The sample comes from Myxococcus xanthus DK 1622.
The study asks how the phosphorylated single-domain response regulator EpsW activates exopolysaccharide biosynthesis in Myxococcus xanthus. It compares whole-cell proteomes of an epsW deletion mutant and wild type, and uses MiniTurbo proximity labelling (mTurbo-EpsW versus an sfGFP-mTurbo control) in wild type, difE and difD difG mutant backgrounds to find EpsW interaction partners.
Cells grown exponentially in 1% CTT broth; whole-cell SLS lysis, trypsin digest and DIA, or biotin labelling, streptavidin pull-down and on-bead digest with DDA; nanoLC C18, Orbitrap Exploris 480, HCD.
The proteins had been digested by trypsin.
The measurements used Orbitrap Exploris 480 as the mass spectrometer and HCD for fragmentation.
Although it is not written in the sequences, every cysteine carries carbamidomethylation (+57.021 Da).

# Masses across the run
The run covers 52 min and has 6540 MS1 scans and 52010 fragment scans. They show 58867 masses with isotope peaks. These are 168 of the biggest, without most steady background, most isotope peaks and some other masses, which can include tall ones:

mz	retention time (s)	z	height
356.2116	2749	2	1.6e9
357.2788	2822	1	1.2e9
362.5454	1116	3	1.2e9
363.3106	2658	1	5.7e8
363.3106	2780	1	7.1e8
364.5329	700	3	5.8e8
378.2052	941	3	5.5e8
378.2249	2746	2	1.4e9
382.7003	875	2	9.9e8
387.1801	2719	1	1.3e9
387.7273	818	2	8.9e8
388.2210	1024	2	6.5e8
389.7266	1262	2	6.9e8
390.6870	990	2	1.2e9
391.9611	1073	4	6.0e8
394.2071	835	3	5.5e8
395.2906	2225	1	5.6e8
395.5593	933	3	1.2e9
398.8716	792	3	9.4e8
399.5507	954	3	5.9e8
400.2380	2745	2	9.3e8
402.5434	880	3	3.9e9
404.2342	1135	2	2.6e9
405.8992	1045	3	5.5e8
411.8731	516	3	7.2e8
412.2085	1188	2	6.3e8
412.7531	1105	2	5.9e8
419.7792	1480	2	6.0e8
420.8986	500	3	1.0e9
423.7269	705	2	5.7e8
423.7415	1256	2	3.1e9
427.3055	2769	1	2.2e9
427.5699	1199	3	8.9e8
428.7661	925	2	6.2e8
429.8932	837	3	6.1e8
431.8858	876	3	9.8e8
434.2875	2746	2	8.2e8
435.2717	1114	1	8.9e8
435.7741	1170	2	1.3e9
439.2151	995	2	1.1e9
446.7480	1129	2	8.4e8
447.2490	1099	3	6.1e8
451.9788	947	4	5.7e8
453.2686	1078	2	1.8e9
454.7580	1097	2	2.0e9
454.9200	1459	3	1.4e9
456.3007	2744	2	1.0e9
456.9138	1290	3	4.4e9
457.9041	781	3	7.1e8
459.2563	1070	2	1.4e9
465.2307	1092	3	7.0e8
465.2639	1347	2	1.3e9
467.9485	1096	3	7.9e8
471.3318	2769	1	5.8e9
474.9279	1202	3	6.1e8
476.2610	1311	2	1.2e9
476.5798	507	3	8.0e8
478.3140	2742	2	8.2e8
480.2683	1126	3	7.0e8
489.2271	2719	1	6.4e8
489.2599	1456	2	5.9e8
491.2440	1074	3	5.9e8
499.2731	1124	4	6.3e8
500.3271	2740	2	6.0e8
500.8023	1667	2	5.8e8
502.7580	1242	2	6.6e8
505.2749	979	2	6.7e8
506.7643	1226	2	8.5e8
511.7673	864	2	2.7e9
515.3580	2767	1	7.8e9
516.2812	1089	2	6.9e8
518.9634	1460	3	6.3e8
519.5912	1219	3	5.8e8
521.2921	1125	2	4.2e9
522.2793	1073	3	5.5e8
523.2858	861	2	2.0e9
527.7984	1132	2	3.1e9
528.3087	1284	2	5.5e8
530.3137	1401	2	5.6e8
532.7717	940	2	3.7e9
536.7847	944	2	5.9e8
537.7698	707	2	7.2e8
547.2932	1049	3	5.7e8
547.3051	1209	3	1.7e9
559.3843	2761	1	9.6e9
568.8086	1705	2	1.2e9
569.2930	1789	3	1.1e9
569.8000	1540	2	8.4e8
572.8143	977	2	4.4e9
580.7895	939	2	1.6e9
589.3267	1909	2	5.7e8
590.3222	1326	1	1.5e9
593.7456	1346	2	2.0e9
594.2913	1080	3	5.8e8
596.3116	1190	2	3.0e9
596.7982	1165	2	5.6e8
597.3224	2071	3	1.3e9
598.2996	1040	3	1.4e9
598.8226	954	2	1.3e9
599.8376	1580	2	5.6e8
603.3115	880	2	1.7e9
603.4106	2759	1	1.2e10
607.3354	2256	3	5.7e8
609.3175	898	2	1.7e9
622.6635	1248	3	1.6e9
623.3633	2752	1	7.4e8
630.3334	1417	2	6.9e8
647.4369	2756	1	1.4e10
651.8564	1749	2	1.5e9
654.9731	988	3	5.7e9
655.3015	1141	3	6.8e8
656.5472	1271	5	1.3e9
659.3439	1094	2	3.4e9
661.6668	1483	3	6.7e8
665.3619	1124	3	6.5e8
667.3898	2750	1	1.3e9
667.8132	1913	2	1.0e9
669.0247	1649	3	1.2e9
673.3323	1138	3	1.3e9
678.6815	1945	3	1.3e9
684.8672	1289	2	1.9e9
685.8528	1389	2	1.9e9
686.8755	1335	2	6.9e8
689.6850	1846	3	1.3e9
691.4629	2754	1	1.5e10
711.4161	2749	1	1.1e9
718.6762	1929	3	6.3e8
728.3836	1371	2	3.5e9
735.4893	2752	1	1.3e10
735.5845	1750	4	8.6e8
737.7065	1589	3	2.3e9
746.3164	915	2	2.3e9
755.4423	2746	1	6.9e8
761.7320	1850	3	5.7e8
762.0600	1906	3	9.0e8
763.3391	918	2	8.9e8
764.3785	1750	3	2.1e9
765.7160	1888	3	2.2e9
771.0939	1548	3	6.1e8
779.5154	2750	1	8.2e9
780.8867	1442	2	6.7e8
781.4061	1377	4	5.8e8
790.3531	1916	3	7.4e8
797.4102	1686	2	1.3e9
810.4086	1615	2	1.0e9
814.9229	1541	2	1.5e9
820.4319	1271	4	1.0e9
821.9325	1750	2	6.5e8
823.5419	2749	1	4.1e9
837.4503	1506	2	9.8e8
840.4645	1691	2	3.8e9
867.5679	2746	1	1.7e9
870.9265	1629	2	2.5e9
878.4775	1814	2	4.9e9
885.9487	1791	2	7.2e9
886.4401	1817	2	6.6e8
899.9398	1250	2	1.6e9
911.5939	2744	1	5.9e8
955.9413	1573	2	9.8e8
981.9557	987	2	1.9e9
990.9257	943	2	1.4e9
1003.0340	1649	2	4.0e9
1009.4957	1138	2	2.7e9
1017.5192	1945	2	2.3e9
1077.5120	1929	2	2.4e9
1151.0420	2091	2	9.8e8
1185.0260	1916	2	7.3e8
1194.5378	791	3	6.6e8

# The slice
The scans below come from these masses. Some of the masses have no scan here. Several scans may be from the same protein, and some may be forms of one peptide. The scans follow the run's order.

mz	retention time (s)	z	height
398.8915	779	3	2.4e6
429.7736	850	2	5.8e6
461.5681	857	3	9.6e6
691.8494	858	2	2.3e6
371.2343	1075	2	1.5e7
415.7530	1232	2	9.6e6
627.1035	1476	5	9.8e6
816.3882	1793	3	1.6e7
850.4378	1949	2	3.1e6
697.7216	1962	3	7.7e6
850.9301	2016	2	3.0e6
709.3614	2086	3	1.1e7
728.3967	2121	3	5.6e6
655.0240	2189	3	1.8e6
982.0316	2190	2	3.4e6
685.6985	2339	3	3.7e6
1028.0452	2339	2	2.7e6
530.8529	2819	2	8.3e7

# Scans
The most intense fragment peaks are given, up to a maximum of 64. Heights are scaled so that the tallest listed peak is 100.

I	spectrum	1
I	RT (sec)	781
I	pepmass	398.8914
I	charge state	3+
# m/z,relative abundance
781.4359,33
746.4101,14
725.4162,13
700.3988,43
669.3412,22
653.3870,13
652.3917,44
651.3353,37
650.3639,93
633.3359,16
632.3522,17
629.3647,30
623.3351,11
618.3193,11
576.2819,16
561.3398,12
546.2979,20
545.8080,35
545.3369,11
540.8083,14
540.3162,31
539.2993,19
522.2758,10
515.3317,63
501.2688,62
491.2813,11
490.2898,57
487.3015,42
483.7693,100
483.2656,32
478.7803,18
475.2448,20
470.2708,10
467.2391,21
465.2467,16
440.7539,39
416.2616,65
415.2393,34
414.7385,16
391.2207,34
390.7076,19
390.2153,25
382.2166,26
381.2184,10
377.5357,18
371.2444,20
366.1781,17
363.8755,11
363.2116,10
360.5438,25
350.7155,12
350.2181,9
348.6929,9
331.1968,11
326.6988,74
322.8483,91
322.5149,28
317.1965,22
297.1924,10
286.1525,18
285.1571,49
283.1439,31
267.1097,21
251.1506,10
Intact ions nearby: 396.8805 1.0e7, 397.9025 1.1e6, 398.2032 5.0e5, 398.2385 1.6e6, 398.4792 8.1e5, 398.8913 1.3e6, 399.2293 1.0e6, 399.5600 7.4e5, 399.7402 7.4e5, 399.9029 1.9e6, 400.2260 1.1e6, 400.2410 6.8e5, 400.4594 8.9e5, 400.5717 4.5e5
Sequence: SQVVEHVVAAR
Probability correct: 0.99
Also possible: n/a
From: Phenolphthiocerol/phthiocerol polyketide synthase subunit E (MXAN_4001, Q1D592)
Identified fragments:
ion	m/z
y3	317.1965
y4	416.2616
y5	515.3317
y6	652.3917
y6++	326.6988
y7	781.4359
y7++	391.2207
y8++	440.7539
y9++	490.2898
y7-H2O++	382.2166
y10-NH3++	545.8080
int(VEH)	366.1781
int(VVEH)	465.2467

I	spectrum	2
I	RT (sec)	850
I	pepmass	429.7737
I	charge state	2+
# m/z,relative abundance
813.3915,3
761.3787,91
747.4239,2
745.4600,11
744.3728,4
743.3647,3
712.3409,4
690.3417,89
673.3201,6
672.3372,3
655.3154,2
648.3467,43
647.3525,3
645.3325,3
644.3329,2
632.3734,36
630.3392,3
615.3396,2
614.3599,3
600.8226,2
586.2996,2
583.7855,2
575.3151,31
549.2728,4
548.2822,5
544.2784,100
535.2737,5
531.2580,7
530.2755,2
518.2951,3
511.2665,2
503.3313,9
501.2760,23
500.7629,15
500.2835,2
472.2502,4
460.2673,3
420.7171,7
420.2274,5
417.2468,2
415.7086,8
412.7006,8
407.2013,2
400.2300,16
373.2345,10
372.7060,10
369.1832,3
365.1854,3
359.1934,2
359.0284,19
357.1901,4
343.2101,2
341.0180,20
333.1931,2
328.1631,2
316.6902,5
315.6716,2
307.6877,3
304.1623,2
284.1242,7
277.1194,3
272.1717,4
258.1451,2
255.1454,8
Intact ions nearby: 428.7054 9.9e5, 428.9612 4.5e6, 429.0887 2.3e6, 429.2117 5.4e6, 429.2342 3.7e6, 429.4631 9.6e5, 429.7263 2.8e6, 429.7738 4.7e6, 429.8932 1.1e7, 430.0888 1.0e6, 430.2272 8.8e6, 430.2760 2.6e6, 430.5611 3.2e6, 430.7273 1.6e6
Sequence: LLESLKR
Probability correct: 0.90
Also possible: n/a
From: Beta sliding clamp (dnaN, Q1DFQ6)
Identified fragments:
ion	m/z
y4	503.3313
y5	632.3734
y5++	316.6902
y6	745.4600
y6++	373.2345
y5-H2O	614.3599
y5-H2O++	307.6877

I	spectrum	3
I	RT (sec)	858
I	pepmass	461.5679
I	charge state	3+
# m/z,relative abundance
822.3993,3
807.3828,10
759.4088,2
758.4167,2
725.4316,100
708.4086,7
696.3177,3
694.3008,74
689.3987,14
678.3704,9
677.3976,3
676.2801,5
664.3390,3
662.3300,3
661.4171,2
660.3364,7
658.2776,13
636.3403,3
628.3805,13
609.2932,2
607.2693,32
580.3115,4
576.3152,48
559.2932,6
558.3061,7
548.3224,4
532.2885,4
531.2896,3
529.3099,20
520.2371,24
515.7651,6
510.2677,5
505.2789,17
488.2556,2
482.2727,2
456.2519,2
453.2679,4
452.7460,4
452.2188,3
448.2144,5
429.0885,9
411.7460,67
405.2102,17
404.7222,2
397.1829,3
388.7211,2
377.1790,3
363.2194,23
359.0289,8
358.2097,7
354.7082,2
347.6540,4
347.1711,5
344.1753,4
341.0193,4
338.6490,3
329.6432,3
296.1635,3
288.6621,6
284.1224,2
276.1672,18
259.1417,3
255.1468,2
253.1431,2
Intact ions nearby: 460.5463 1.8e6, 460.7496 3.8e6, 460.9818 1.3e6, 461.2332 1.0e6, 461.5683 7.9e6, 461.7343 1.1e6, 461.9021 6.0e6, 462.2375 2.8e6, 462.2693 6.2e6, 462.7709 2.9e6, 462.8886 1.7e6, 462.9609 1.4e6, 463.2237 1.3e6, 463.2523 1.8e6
Sequence: KTQFAISSDETR
Probability correct: 0.99
Also possible: n/a
From: Beta sliding clamp (dnaN, Q1DFQ6)
Identified fragments:
ion	m/z
y2	276.1672
y3	405.2102
y4	520.2371
y5	607.2693
y6	694.3008
y6++	347.6540
y7	807.3828
b3	358.2097
b4	505.2789
b4++	253.1431
b5	576.3152
b5++	288.6621
b6	689.3987
b7++	388.7211
y2-NH3	259.1417
y6-H2O++	338.6490
b4-NH3	488.2556
b5-H2O	558.3061
b5-NH3	559.2932
b7-H2O	758.4167
b7-NH3	759.4088
a5	548.3224
int(QFA)	347.1711
Likely co-fragmented peptide: TPPVGTVPR [z=2] - b3 296.1635, y5 529.3099, y6 628.3805, y7 725.4316

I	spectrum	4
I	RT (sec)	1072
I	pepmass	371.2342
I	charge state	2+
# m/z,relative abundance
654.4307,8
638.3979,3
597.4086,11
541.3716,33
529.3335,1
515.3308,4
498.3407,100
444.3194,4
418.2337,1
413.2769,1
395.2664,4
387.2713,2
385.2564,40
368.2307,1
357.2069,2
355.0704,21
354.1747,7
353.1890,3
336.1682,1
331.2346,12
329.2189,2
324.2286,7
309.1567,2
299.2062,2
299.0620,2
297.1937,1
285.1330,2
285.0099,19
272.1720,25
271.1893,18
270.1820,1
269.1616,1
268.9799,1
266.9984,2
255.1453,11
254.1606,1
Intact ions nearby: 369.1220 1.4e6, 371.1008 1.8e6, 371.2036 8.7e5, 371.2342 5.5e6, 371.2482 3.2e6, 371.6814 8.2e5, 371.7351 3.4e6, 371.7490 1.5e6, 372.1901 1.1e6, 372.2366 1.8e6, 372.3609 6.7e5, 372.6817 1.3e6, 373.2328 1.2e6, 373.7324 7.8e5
Sequence: SGVIIPR
Probability correct: 0.99
Also possible: n/a
From: Beta sliding clamp (dnaN, Q1DFQ6)
Identified fragments:
ion	m/z
y2	272.1720
y3	385.2564
y4	498.3407
y5	597.4086
y5++	299.2062
y6	654.4307
y2-H2O	254.1606
y2-NH3	255.1453
y3-NH3	368.2307
int(GVI)	270.1820
int(IIP)	324.2286

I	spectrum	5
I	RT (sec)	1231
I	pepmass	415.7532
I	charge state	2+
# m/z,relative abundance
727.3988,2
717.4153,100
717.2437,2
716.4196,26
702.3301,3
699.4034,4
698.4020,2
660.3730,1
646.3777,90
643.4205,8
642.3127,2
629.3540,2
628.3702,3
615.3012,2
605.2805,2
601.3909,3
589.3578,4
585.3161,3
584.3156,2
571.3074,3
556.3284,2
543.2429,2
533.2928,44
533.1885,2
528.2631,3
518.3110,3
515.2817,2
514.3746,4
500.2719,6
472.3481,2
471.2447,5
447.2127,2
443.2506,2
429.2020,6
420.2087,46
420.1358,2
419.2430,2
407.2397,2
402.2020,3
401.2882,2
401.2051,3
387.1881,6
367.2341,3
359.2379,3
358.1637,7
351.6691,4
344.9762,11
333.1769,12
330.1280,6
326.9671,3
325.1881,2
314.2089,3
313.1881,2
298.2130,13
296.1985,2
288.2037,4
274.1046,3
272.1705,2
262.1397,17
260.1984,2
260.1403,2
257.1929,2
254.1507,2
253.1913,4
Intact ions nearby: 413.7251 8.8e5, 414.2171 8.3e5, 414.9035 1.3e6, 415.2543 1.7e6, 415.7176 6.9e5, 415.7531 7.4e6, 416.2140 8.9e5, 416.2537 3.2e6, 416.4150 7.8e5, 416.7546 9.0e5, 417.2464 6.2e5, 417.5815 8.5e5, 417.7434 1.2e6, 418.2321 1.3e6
Sequence: IALLSADK
Probability correct: 0.99
Also possible: n/a
From: Beta sliding clamp (dnaN, Q1DFQ6)
Identified fragments:
ion	m/z
y2	262.1397
y3	333.1769
y4	420.2087
y5	533.2928
y6	646.3777
y7	717.4153
b3	298.2130
y4-H2O	402.2020
y5-H2O	515.2817
y6-H2O	628.3702
y6-NH3	629.3540
y7-H2O	699.4034
prec-NH3++	407.2397
int(SAD)	274.1046
int(LLS-H2O)	296.1985
int(LLS)	314.2089
int(LSAD)	387.1881

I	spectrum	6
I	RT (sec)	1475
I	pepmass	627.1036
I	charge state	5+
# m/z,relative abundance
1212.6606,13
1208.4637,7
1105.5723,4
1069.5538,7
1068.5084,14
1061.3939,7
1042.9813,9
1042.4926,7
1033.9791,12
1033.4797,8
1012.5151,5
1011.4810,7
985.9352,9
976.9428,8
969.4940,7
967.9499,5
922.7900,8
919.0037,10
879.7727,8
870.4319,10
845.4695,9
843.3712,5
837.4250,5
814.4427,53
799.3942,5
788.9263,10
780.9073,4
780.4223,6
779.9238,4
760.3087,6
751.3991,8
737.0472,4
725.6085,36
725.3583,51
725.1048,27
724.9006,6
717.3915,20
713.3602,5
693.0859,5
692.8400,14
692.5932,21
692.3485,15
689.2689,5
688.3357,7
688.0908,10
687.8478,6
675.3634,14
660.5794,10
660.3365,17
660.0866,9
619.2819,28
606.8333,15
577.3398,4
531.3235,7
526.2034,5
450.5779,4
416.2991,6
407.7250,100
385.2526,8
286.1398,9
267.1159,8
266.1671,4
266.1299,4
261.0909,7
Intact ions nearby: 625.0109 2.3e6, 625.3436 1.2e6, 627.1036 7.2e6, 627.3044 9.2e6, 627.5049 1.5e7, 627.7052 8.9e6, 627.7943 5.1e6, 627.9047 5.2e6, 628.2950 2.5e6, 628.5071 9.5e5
Sequence: no peptide assigned
Seems to contain ions of: AYMEGAHYANGEFIQVHPTSIPGEDKLR [z=5] - y3 416.2991, y4 531.3235, y6 717.3915, b7 760.3087, y7 814.4427, y11 1212.6606

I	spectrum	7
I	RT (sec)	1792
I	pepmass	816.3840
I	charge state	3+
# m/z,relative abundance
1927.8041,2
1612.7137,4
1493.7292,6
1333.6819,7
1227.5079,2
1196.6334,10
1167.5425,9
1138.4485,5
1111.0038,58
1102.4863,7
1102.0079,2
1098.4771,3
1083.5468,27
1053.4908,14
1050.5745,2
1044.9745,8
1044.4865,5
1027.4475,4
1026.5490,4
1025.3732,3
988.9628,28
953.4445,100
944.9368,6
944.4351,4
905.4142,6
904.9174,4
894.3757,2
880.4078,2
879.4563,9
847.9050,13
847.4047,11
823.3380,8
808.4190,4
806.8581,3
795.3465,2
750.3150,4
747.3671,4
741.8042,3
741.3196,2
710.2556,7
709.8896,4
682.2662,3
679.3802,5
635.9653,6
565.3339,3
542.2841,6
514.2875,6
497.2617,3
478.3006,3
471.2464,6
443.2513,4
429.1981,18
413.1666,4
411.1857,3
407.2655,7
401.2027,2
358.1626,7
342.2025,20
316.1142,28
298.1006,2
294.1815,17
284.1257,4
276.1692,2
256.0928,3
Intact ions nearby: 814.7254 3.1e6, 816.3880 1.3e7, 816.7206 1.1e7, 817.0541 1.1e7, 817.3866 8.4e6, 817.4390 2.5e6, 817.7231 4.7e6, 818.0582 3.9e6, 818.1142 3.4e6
Sequence: LLDEAPDAECHLGFAENSALFK
Probability correct: 0.90
Also possible: n/a
From: Beta sliding clamp (dnaN, Q1DFQ6)
Identified fragments:
ion	m/z
y2	294.1815
y3	407.2655
y4	478.3006
y5	565.3339
y6	679.3802
y7	808.4190
y8	879.4563
y10	1083.5468
y11	1196.6334
y12	1333.6819
y13	1493.7292
y13++	747.3671
y15++	847.4047
y16++	904.9174
y17++	953.4445
y18++	988.9628
y19++	1053.4908
y20++	1111.0038
y21++	1167.5425
b3	342.2025
b4	471.2464
b5	542.2841
y2-H2O	276.1692
y17-H2O++	944.4351
y17-NH3++	944.9368
y19-H2O++	1044.4865
y19-NH3++	1044.9745
y20-NH3++	1102.4863
a4	443.2513
a5	514.2875
int(APD)	284.1257
int(DEA)	316.1142
int(LDE)	358.1626
int(DEAP)	413.1666
int(LDEA)	429.1981
int(PDAECH)	710.2556
y15++ isotope	847.9050
y16++ isotope	905.4142

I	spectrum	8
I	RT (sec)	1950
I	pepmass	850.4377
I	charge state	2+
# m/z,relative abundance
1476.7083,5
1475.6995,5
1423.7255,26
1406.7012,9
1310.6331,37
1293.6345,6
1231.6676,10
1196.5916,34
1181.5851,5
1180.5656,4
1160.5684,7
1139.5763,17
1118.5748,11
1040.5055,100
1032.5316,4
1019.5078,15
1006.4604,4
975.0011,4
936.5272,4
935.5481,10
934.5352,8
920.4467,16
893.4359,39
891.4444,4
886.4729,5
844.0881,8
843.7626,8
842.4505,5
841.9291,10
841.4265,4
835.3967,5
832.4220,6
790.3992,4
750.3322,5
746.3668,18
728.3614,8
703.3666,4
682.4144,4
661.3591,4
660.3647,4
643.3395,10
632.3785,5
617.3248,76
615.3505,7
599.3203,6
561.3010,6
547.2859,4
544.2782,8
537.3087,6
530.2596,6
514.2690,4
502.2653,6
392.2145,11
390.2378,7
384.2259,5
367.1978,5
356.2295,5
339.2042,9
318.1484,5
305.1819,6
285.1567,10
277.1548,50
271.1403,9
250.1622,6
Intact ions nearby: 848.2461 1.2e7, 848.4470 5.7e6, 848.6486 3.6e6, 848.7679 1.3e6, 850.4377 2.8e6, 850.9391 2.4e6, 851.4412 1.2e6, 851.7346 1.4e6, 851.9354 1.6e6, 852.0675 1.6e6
Sequence: YILNGVFFEPQSTGK
Probability correct: 0.99
Also possible: n/a
From: Beta sliding clamp (dnaN, Q1DFQ6)
Identified fragments:
ion	m/z
y3	305.1819
y4	392.2145
y6	617.3248
y7	746.3668
y8	893.4359
y9	1040.5055
y10	1139.5763
y11	1196.5916
y12	1310.6331
y13	1423.7255
b2	277.1548
b3	390.2378
b5	561.3010
b6	660.3647
y5-H2O	502.2653
y6-H2O	599.3203
y7-H2O	728.3614
y13-NH3	1406.7012
y13-H2O++	703.3666
b5-NH3	544.2782
b6-NH3	643.3395
a6	632.3785
prec-H2O++	841.4265
prec-NH3++	841.9291
int(NGV)	271.1403
int(LNG)	285.1567
int(LNGV)	384.2259

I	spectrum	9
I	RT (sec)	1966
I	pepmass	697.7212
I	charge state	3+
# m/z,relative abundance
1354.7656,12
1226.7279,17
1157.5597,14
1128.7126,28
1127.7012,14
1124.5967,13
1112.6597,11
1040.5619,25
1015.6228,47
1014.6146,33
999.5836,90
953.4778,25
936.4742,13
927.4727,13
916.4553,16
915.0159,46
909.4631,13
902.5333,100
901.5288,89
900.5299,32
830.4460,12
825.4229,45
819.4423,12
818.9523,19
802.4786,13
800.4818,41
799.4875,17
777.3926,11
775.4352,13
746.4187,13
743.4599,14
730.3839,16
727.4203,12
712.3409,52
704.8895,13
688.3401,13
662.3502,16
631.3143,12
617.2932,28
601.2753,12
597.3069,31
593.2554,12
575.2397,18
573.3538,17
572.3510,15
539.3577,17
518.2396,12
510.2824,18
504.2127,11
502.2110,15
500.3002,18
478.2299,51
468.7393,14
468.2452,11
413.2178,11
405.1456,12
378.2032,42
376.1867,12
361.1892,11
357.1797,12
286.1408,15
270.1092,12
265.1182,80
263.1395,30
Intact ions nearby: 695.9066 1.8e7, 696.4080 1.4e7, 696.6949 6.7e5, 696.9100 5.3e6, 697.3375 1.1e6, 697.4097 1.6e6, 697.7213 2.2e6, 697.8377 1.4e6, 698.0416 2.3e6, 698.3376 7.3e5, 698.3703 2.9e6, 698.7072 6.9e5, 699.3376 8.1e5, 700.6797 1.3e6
Sequence: YVFDIVQNLPDAQVTLKK
Probability correct: 0.90
Also possible: n/a
From: Beta sliding clamp (dnaN, Q1DFQ6)
Identified fragments:
ion	m/z
y8	902.5333
y9	999.5836
y9++	500.3002
y10	1112.6597
y11	1226.7279
y12	1354.7656
y13++	727.4203
y16++	915.0159
b2	263.1395
int(FDI)	376.1867

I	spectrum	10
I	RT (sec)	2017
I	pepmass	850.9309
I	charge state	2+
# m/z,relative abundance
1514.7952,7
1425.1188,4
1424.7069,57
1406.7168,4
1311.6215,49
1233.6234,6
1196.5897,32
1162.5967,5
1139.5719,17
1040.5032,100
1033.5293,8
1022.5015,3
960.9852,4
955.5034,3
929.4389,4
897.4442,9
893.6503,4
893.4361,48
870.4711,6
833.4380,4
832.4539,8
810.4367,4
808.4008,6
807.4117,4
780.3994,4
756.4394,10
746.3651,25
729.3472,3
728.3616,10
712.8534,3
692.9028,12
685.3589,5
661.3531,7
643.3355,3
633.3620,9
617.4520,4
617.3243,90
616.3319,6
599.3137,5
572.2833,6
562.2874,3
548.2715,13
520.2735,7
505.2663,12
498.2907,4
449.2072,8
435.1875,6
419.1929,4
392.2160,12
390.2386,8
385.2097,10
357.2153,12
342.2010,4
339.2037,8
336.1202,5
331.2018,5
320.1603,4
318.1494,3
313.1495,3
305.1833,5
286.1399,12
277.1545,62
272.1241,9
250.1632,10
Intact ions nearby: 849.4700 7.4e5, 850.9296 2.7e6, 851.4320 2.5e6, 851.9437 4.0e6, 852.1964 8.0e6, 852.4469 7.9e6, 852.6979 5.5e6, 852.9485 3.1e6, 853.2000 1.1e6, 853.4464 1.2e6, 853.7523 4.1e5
Compared with scan 8, this peptide measures about 0.99 Da heavier. Shared peaks include that scan's y3, y4, y6, y7, y8, y9, y10 and y11. Shifted by that mass: that scan's b5 to 562.2874, b6 to 661.3531, y12 to 1311.6215, y13 to 1424.7069.
Sequence: YILN(+0.98)GVFFEPQSTGK
Probability correct: 0.99
Also possible: n/a
From: Beta sliding clamp (dnaN, Q1DFQ6)
Identified fragments:
ion	m/z
y3	305.1833
y4	392.2160
y5	520.2735
y6	617.3243
y7	746.3651
y8	893.4361
y9	1040.5032
y10	1139.5719
y11	1196.5897
y12	1311.6215
y13	1424.7069
y13++	712.8534
b2	277.1545
b3	390.2386
b4	505.2663
b5	562.2874
b6	661.3531
y6-H2O	599.3137
y7-H2O	728.3616
y7-NH3	729.3472
y9-H2O	1022.5015
a6	633.3620
int(N(+0.98)GV)	272.1241
int(LN(+0.98)G)	286.1399
int(PQS)	313.1495
int(ILN(+0.98))	342.2010
int(LN(+0.98)GV)	385.2097
int(N(+0.98)GVF)	419.1929

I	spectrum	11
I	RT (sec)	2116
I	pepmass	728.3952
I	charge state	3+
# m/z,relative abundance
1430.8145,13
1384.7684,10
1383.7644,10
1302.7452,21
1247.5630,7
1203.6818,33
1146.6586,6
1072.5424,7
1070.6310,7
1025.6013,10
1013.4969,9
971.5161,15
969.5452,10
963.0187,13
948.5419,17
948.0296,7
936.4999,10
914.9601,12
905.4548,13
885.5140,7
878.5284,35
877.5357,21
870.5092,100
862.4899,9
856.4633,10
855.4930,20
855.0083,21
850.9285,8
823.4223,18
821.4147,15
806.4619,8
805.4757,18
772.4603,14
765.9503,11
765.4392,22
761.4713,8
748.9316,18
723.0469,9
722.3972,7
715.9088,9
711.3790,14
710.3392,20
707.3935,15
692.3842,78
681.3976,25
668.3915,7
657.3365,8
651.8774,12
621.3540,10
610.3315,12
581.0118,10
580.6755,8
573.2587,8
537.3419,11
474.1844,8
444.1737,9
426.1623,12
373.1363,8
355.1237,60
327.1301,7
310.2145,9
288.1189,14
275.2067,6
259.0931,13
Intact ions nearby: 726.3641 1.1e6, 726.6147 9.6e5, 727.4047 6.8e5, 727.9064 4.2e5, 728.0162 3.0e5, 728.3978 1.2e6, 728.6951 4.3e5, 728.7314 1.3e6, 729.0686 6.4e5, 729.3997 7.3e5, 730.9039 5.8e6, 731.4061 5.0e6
Sequence: EENAPLVQVGGNTLLEMIKK
Probability correct: 0.99
Also possible: n/a
From: Beta sliding clamp (dnaN, Q1DFQ6)
Identified fragments:
ion	m/z
y2	275.2067
y10	1146.6586
y11	1203.6818
y12	1302.7452
y12++	651.8774
y13	1430.8145
y13++	715.9088
y14++	765.4392
y16++	870.5092
b2	259.0931
b3	373.1363
b4	444.1737
y13-NH3++	707.3935
b3-H2O	355.1237
b4-H2O	426.1623
prec-H2O+++	722.3972
int(PLV)	310.2145
int(PLVQV)	537.3419

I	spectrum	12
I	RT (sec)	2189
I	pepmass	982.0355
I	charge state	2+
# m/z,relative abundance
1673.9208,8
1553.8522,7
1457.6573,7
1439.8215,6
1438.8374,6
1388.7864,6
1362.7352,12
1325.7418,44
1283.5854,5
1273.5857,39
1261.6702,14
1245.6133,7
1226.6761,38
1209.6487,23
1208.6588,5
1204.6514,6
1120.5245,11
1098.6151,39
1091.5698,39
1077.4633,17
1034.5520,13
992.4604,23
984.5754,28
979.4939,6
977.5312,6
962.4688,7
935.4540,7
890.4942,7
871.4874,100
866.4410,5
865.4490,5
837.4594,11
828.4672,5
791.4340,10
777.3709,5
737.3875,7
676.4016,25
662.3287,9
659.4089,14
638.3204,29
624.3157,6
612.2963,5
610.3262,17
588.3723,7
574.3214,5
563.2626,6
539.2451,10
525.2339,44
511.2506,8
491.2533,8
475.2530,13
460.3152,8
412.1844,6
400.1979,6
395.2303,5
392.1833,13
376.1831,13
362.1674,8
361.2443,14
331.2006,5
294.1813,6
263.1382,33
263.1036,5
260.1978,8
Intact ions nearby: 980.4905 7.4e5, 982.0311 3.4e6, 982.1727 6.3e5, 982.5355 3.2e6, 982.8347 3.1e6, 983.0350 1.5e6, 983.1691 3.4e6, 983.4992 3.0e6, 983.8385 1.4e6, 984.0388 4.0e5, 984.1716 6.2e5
Relative to scan 9, the neutral mass is about 128.09 Da lighter. Recurring here: scan 9's b2. Shifted by that mass: scan 9's y9 to 871.4874 (y8 here), y10 to 984.5754 (y9 here), y12 to 1226.6761 (y11 here).
Sequence: YVFDIVQNLPDAQVTLK
Probability correct: 0.90
Also possible: n/a
From: Beta sliding clamp (dnaN, Q1DFQ6)
Identified fragments:
ion	m/z
y2	260.1978
y3	361.2443
y4	460.3152
y5	588.3723
y6	659.4089
y8	871.4874
y9	984.5754
y10	1098.6151
y11	1226.6761
y12	1325.7418
y13	1438.8374
y14	1553.8522
b2	263.1382
b4	525.2339
b5	638.3204
b6	737.3875
b7	865.4490
b8	979.4939
y11-H2O	1208.6588
y11-NH3	1209.6487
b8-NH3	962.4688
a5	610.3262
int(FD)	263.1036
int(PDAQ)	412.1844
int(VFDI)	475.2530
int(PDAQV)	511.2506
int(PDAQVT)	612.2963
Likely co-fragmented peptide: YVHYVNNADPVPTLTGLGGSVDPTAFLK [z=3] - b3 400.1979, b4 563.2626, b5 662.3287, y6 676.4016, y7 791.4340, y8 890.4942, y9 977.5312, y10 1034.5520, y11 1091.5698, y12 1204.6514, y14 1362.7352, y17 1673.9208

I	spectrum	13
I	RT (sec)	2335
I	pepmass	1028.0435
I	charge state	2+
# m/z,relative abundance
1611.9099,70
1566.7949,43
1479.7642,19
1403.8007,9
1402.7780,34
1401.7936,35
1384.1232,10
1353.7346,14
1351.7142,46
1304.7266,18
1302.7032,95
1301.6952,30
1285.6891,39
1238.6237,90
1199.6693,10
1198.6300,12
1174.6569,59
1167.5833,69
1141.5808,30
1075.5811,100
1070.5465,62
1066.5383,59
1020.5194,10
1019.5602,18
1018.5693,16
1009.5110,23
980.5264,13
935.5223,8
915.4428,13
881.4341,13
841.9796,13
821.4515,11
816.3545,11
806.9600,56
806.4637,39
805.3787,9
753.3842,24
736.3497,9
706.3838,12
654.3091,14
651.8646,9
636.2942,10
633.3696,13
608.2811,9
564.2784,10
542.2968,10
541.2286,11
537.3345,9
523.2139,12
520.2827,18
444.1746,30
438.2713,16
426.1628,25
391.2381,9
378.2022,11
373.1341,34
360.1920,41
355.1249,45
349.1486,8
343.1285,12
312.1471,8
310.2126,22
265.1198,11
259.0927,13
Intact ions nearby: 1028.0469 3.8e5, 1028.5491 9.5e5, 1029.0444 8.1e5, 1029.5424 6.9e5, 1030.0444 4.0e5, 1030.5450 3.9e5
Against scan 11, the neutral mass is about 128.09 Da lighter. Recurring here: scan 11's b2, b3 and b4. Shifted by that mass, divided by the ion's charge: that scan's y10 to 1018.5693 (y9 here), y11 to 1075.5811 (y10 here), y12 to 1174.6569 (y11 here), y13 to 1302.7032 (y12 here), y13++ to 651.8646 (y12++ here).
Sequence: EENAPLVQVGGNTLLEMIK
Probability correct: 0.99
Also possible: n/a
From: Beta sliding clamp (dnaN, Q1DFQ6)
Identified fragments:
ion	m/z
y3	391.2381
y4	520.2827
y5	633.3696
y9	1018.5693
y10	1075.5811
y11	1174.6569
y12	1302.7032
y12++	651.8646
y13	1401.7936
y15	1611.9099
y15++	806.4637
y16++	841.9796
b2	259.0927
b3	373.1341
b4	444.1746
b5	541.2286
b6	654.3091
b7	753.3842
b8	881.4341
y12-NH3	1285.6891
b3-H2O	355.1249
b4-H2O	426.1628
b5-H2O	523.2139
b6-H2O	636.2942
b7-NH3	736.3497
b10-NH3	1020.5194
int(PLV)	310.2126
int(PLVQ)	438.2713
y15++ isotope	806.9600

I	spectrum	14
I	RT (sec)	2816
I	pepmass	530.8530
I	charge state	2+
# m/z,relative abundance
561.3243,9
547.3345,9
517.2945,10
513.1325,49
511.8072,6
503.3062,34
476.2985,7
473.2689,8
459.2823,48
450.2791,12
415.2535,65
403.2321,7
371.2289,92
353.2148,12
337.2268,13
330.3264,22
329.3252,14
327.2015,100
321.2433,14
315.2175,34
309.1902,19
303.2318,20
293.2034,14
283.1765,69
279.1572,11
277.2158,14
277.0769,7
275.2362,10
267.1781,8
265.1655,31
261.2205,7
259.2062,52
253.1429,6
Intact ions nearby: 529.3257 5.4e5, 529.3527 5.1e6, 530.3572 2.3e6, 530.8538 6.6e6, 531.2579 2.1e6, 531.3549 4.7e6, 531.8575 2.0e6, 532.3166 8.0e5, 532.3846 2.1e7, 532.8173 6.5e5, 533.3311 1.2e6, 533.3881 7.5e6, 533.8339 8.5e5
Sequence: no reliable match

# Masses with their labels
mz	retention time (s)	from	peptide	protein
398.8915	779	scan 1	SQVVEHVVAAR	Phenolphthiocerol/phthiocerol polyketide synthase subunit E (Q1D592)
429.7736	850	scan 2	LLESLKR	dnaN
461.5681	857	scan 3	KTQFAISSDETR	dnaN
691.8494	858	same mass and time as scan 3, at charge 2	KTQFAISSDETR	dnaN
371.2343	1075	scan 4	SGVIIPR	dnaN
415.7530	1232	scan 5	IALLSADK	dnaN
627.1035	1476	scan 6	unknown	-
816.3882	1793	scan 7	LLDEAPDAECHLGFAENSALFK	dnaN
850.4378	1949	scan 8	YILNGVFFEPQSTGK	dnaN
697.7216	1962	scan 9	YVFDIVQNLPDAQVTLKK	dnaN
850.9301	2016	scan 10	YILN(+0.98)GVFFEPQSTGK	dnaN
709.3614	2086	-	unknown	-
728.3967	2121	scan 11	EENAPLVQVGGNTLLEMIKK	dnaN
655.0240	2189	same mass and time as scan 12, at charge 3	YVFDIVQNLPDAQVTLK	dnaN
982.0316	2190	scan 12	YVFDIVQNLPDAQVTLK	dnaN
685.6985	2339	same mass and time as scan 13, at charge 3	EENAPLVQVGGNTLLEMIK	dnaN
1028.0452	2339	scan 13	EENAPLVQVGGNTLLEMIK	dnaN
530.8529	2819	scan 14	likely an ethoxylated polymer, in a series 44.026 Da apart in neutral mass	-

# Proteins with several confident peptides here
- Scans 2, 3, 4, 5, 7, 8, 9, 10, 11, 12 and 13: 10 peptides of Beta sliding clamp (dnaN, Q1DFQ6). These scans cover residues 73-90, 121-166, 192-198, 207-228 and 265-279 of its 368 residues.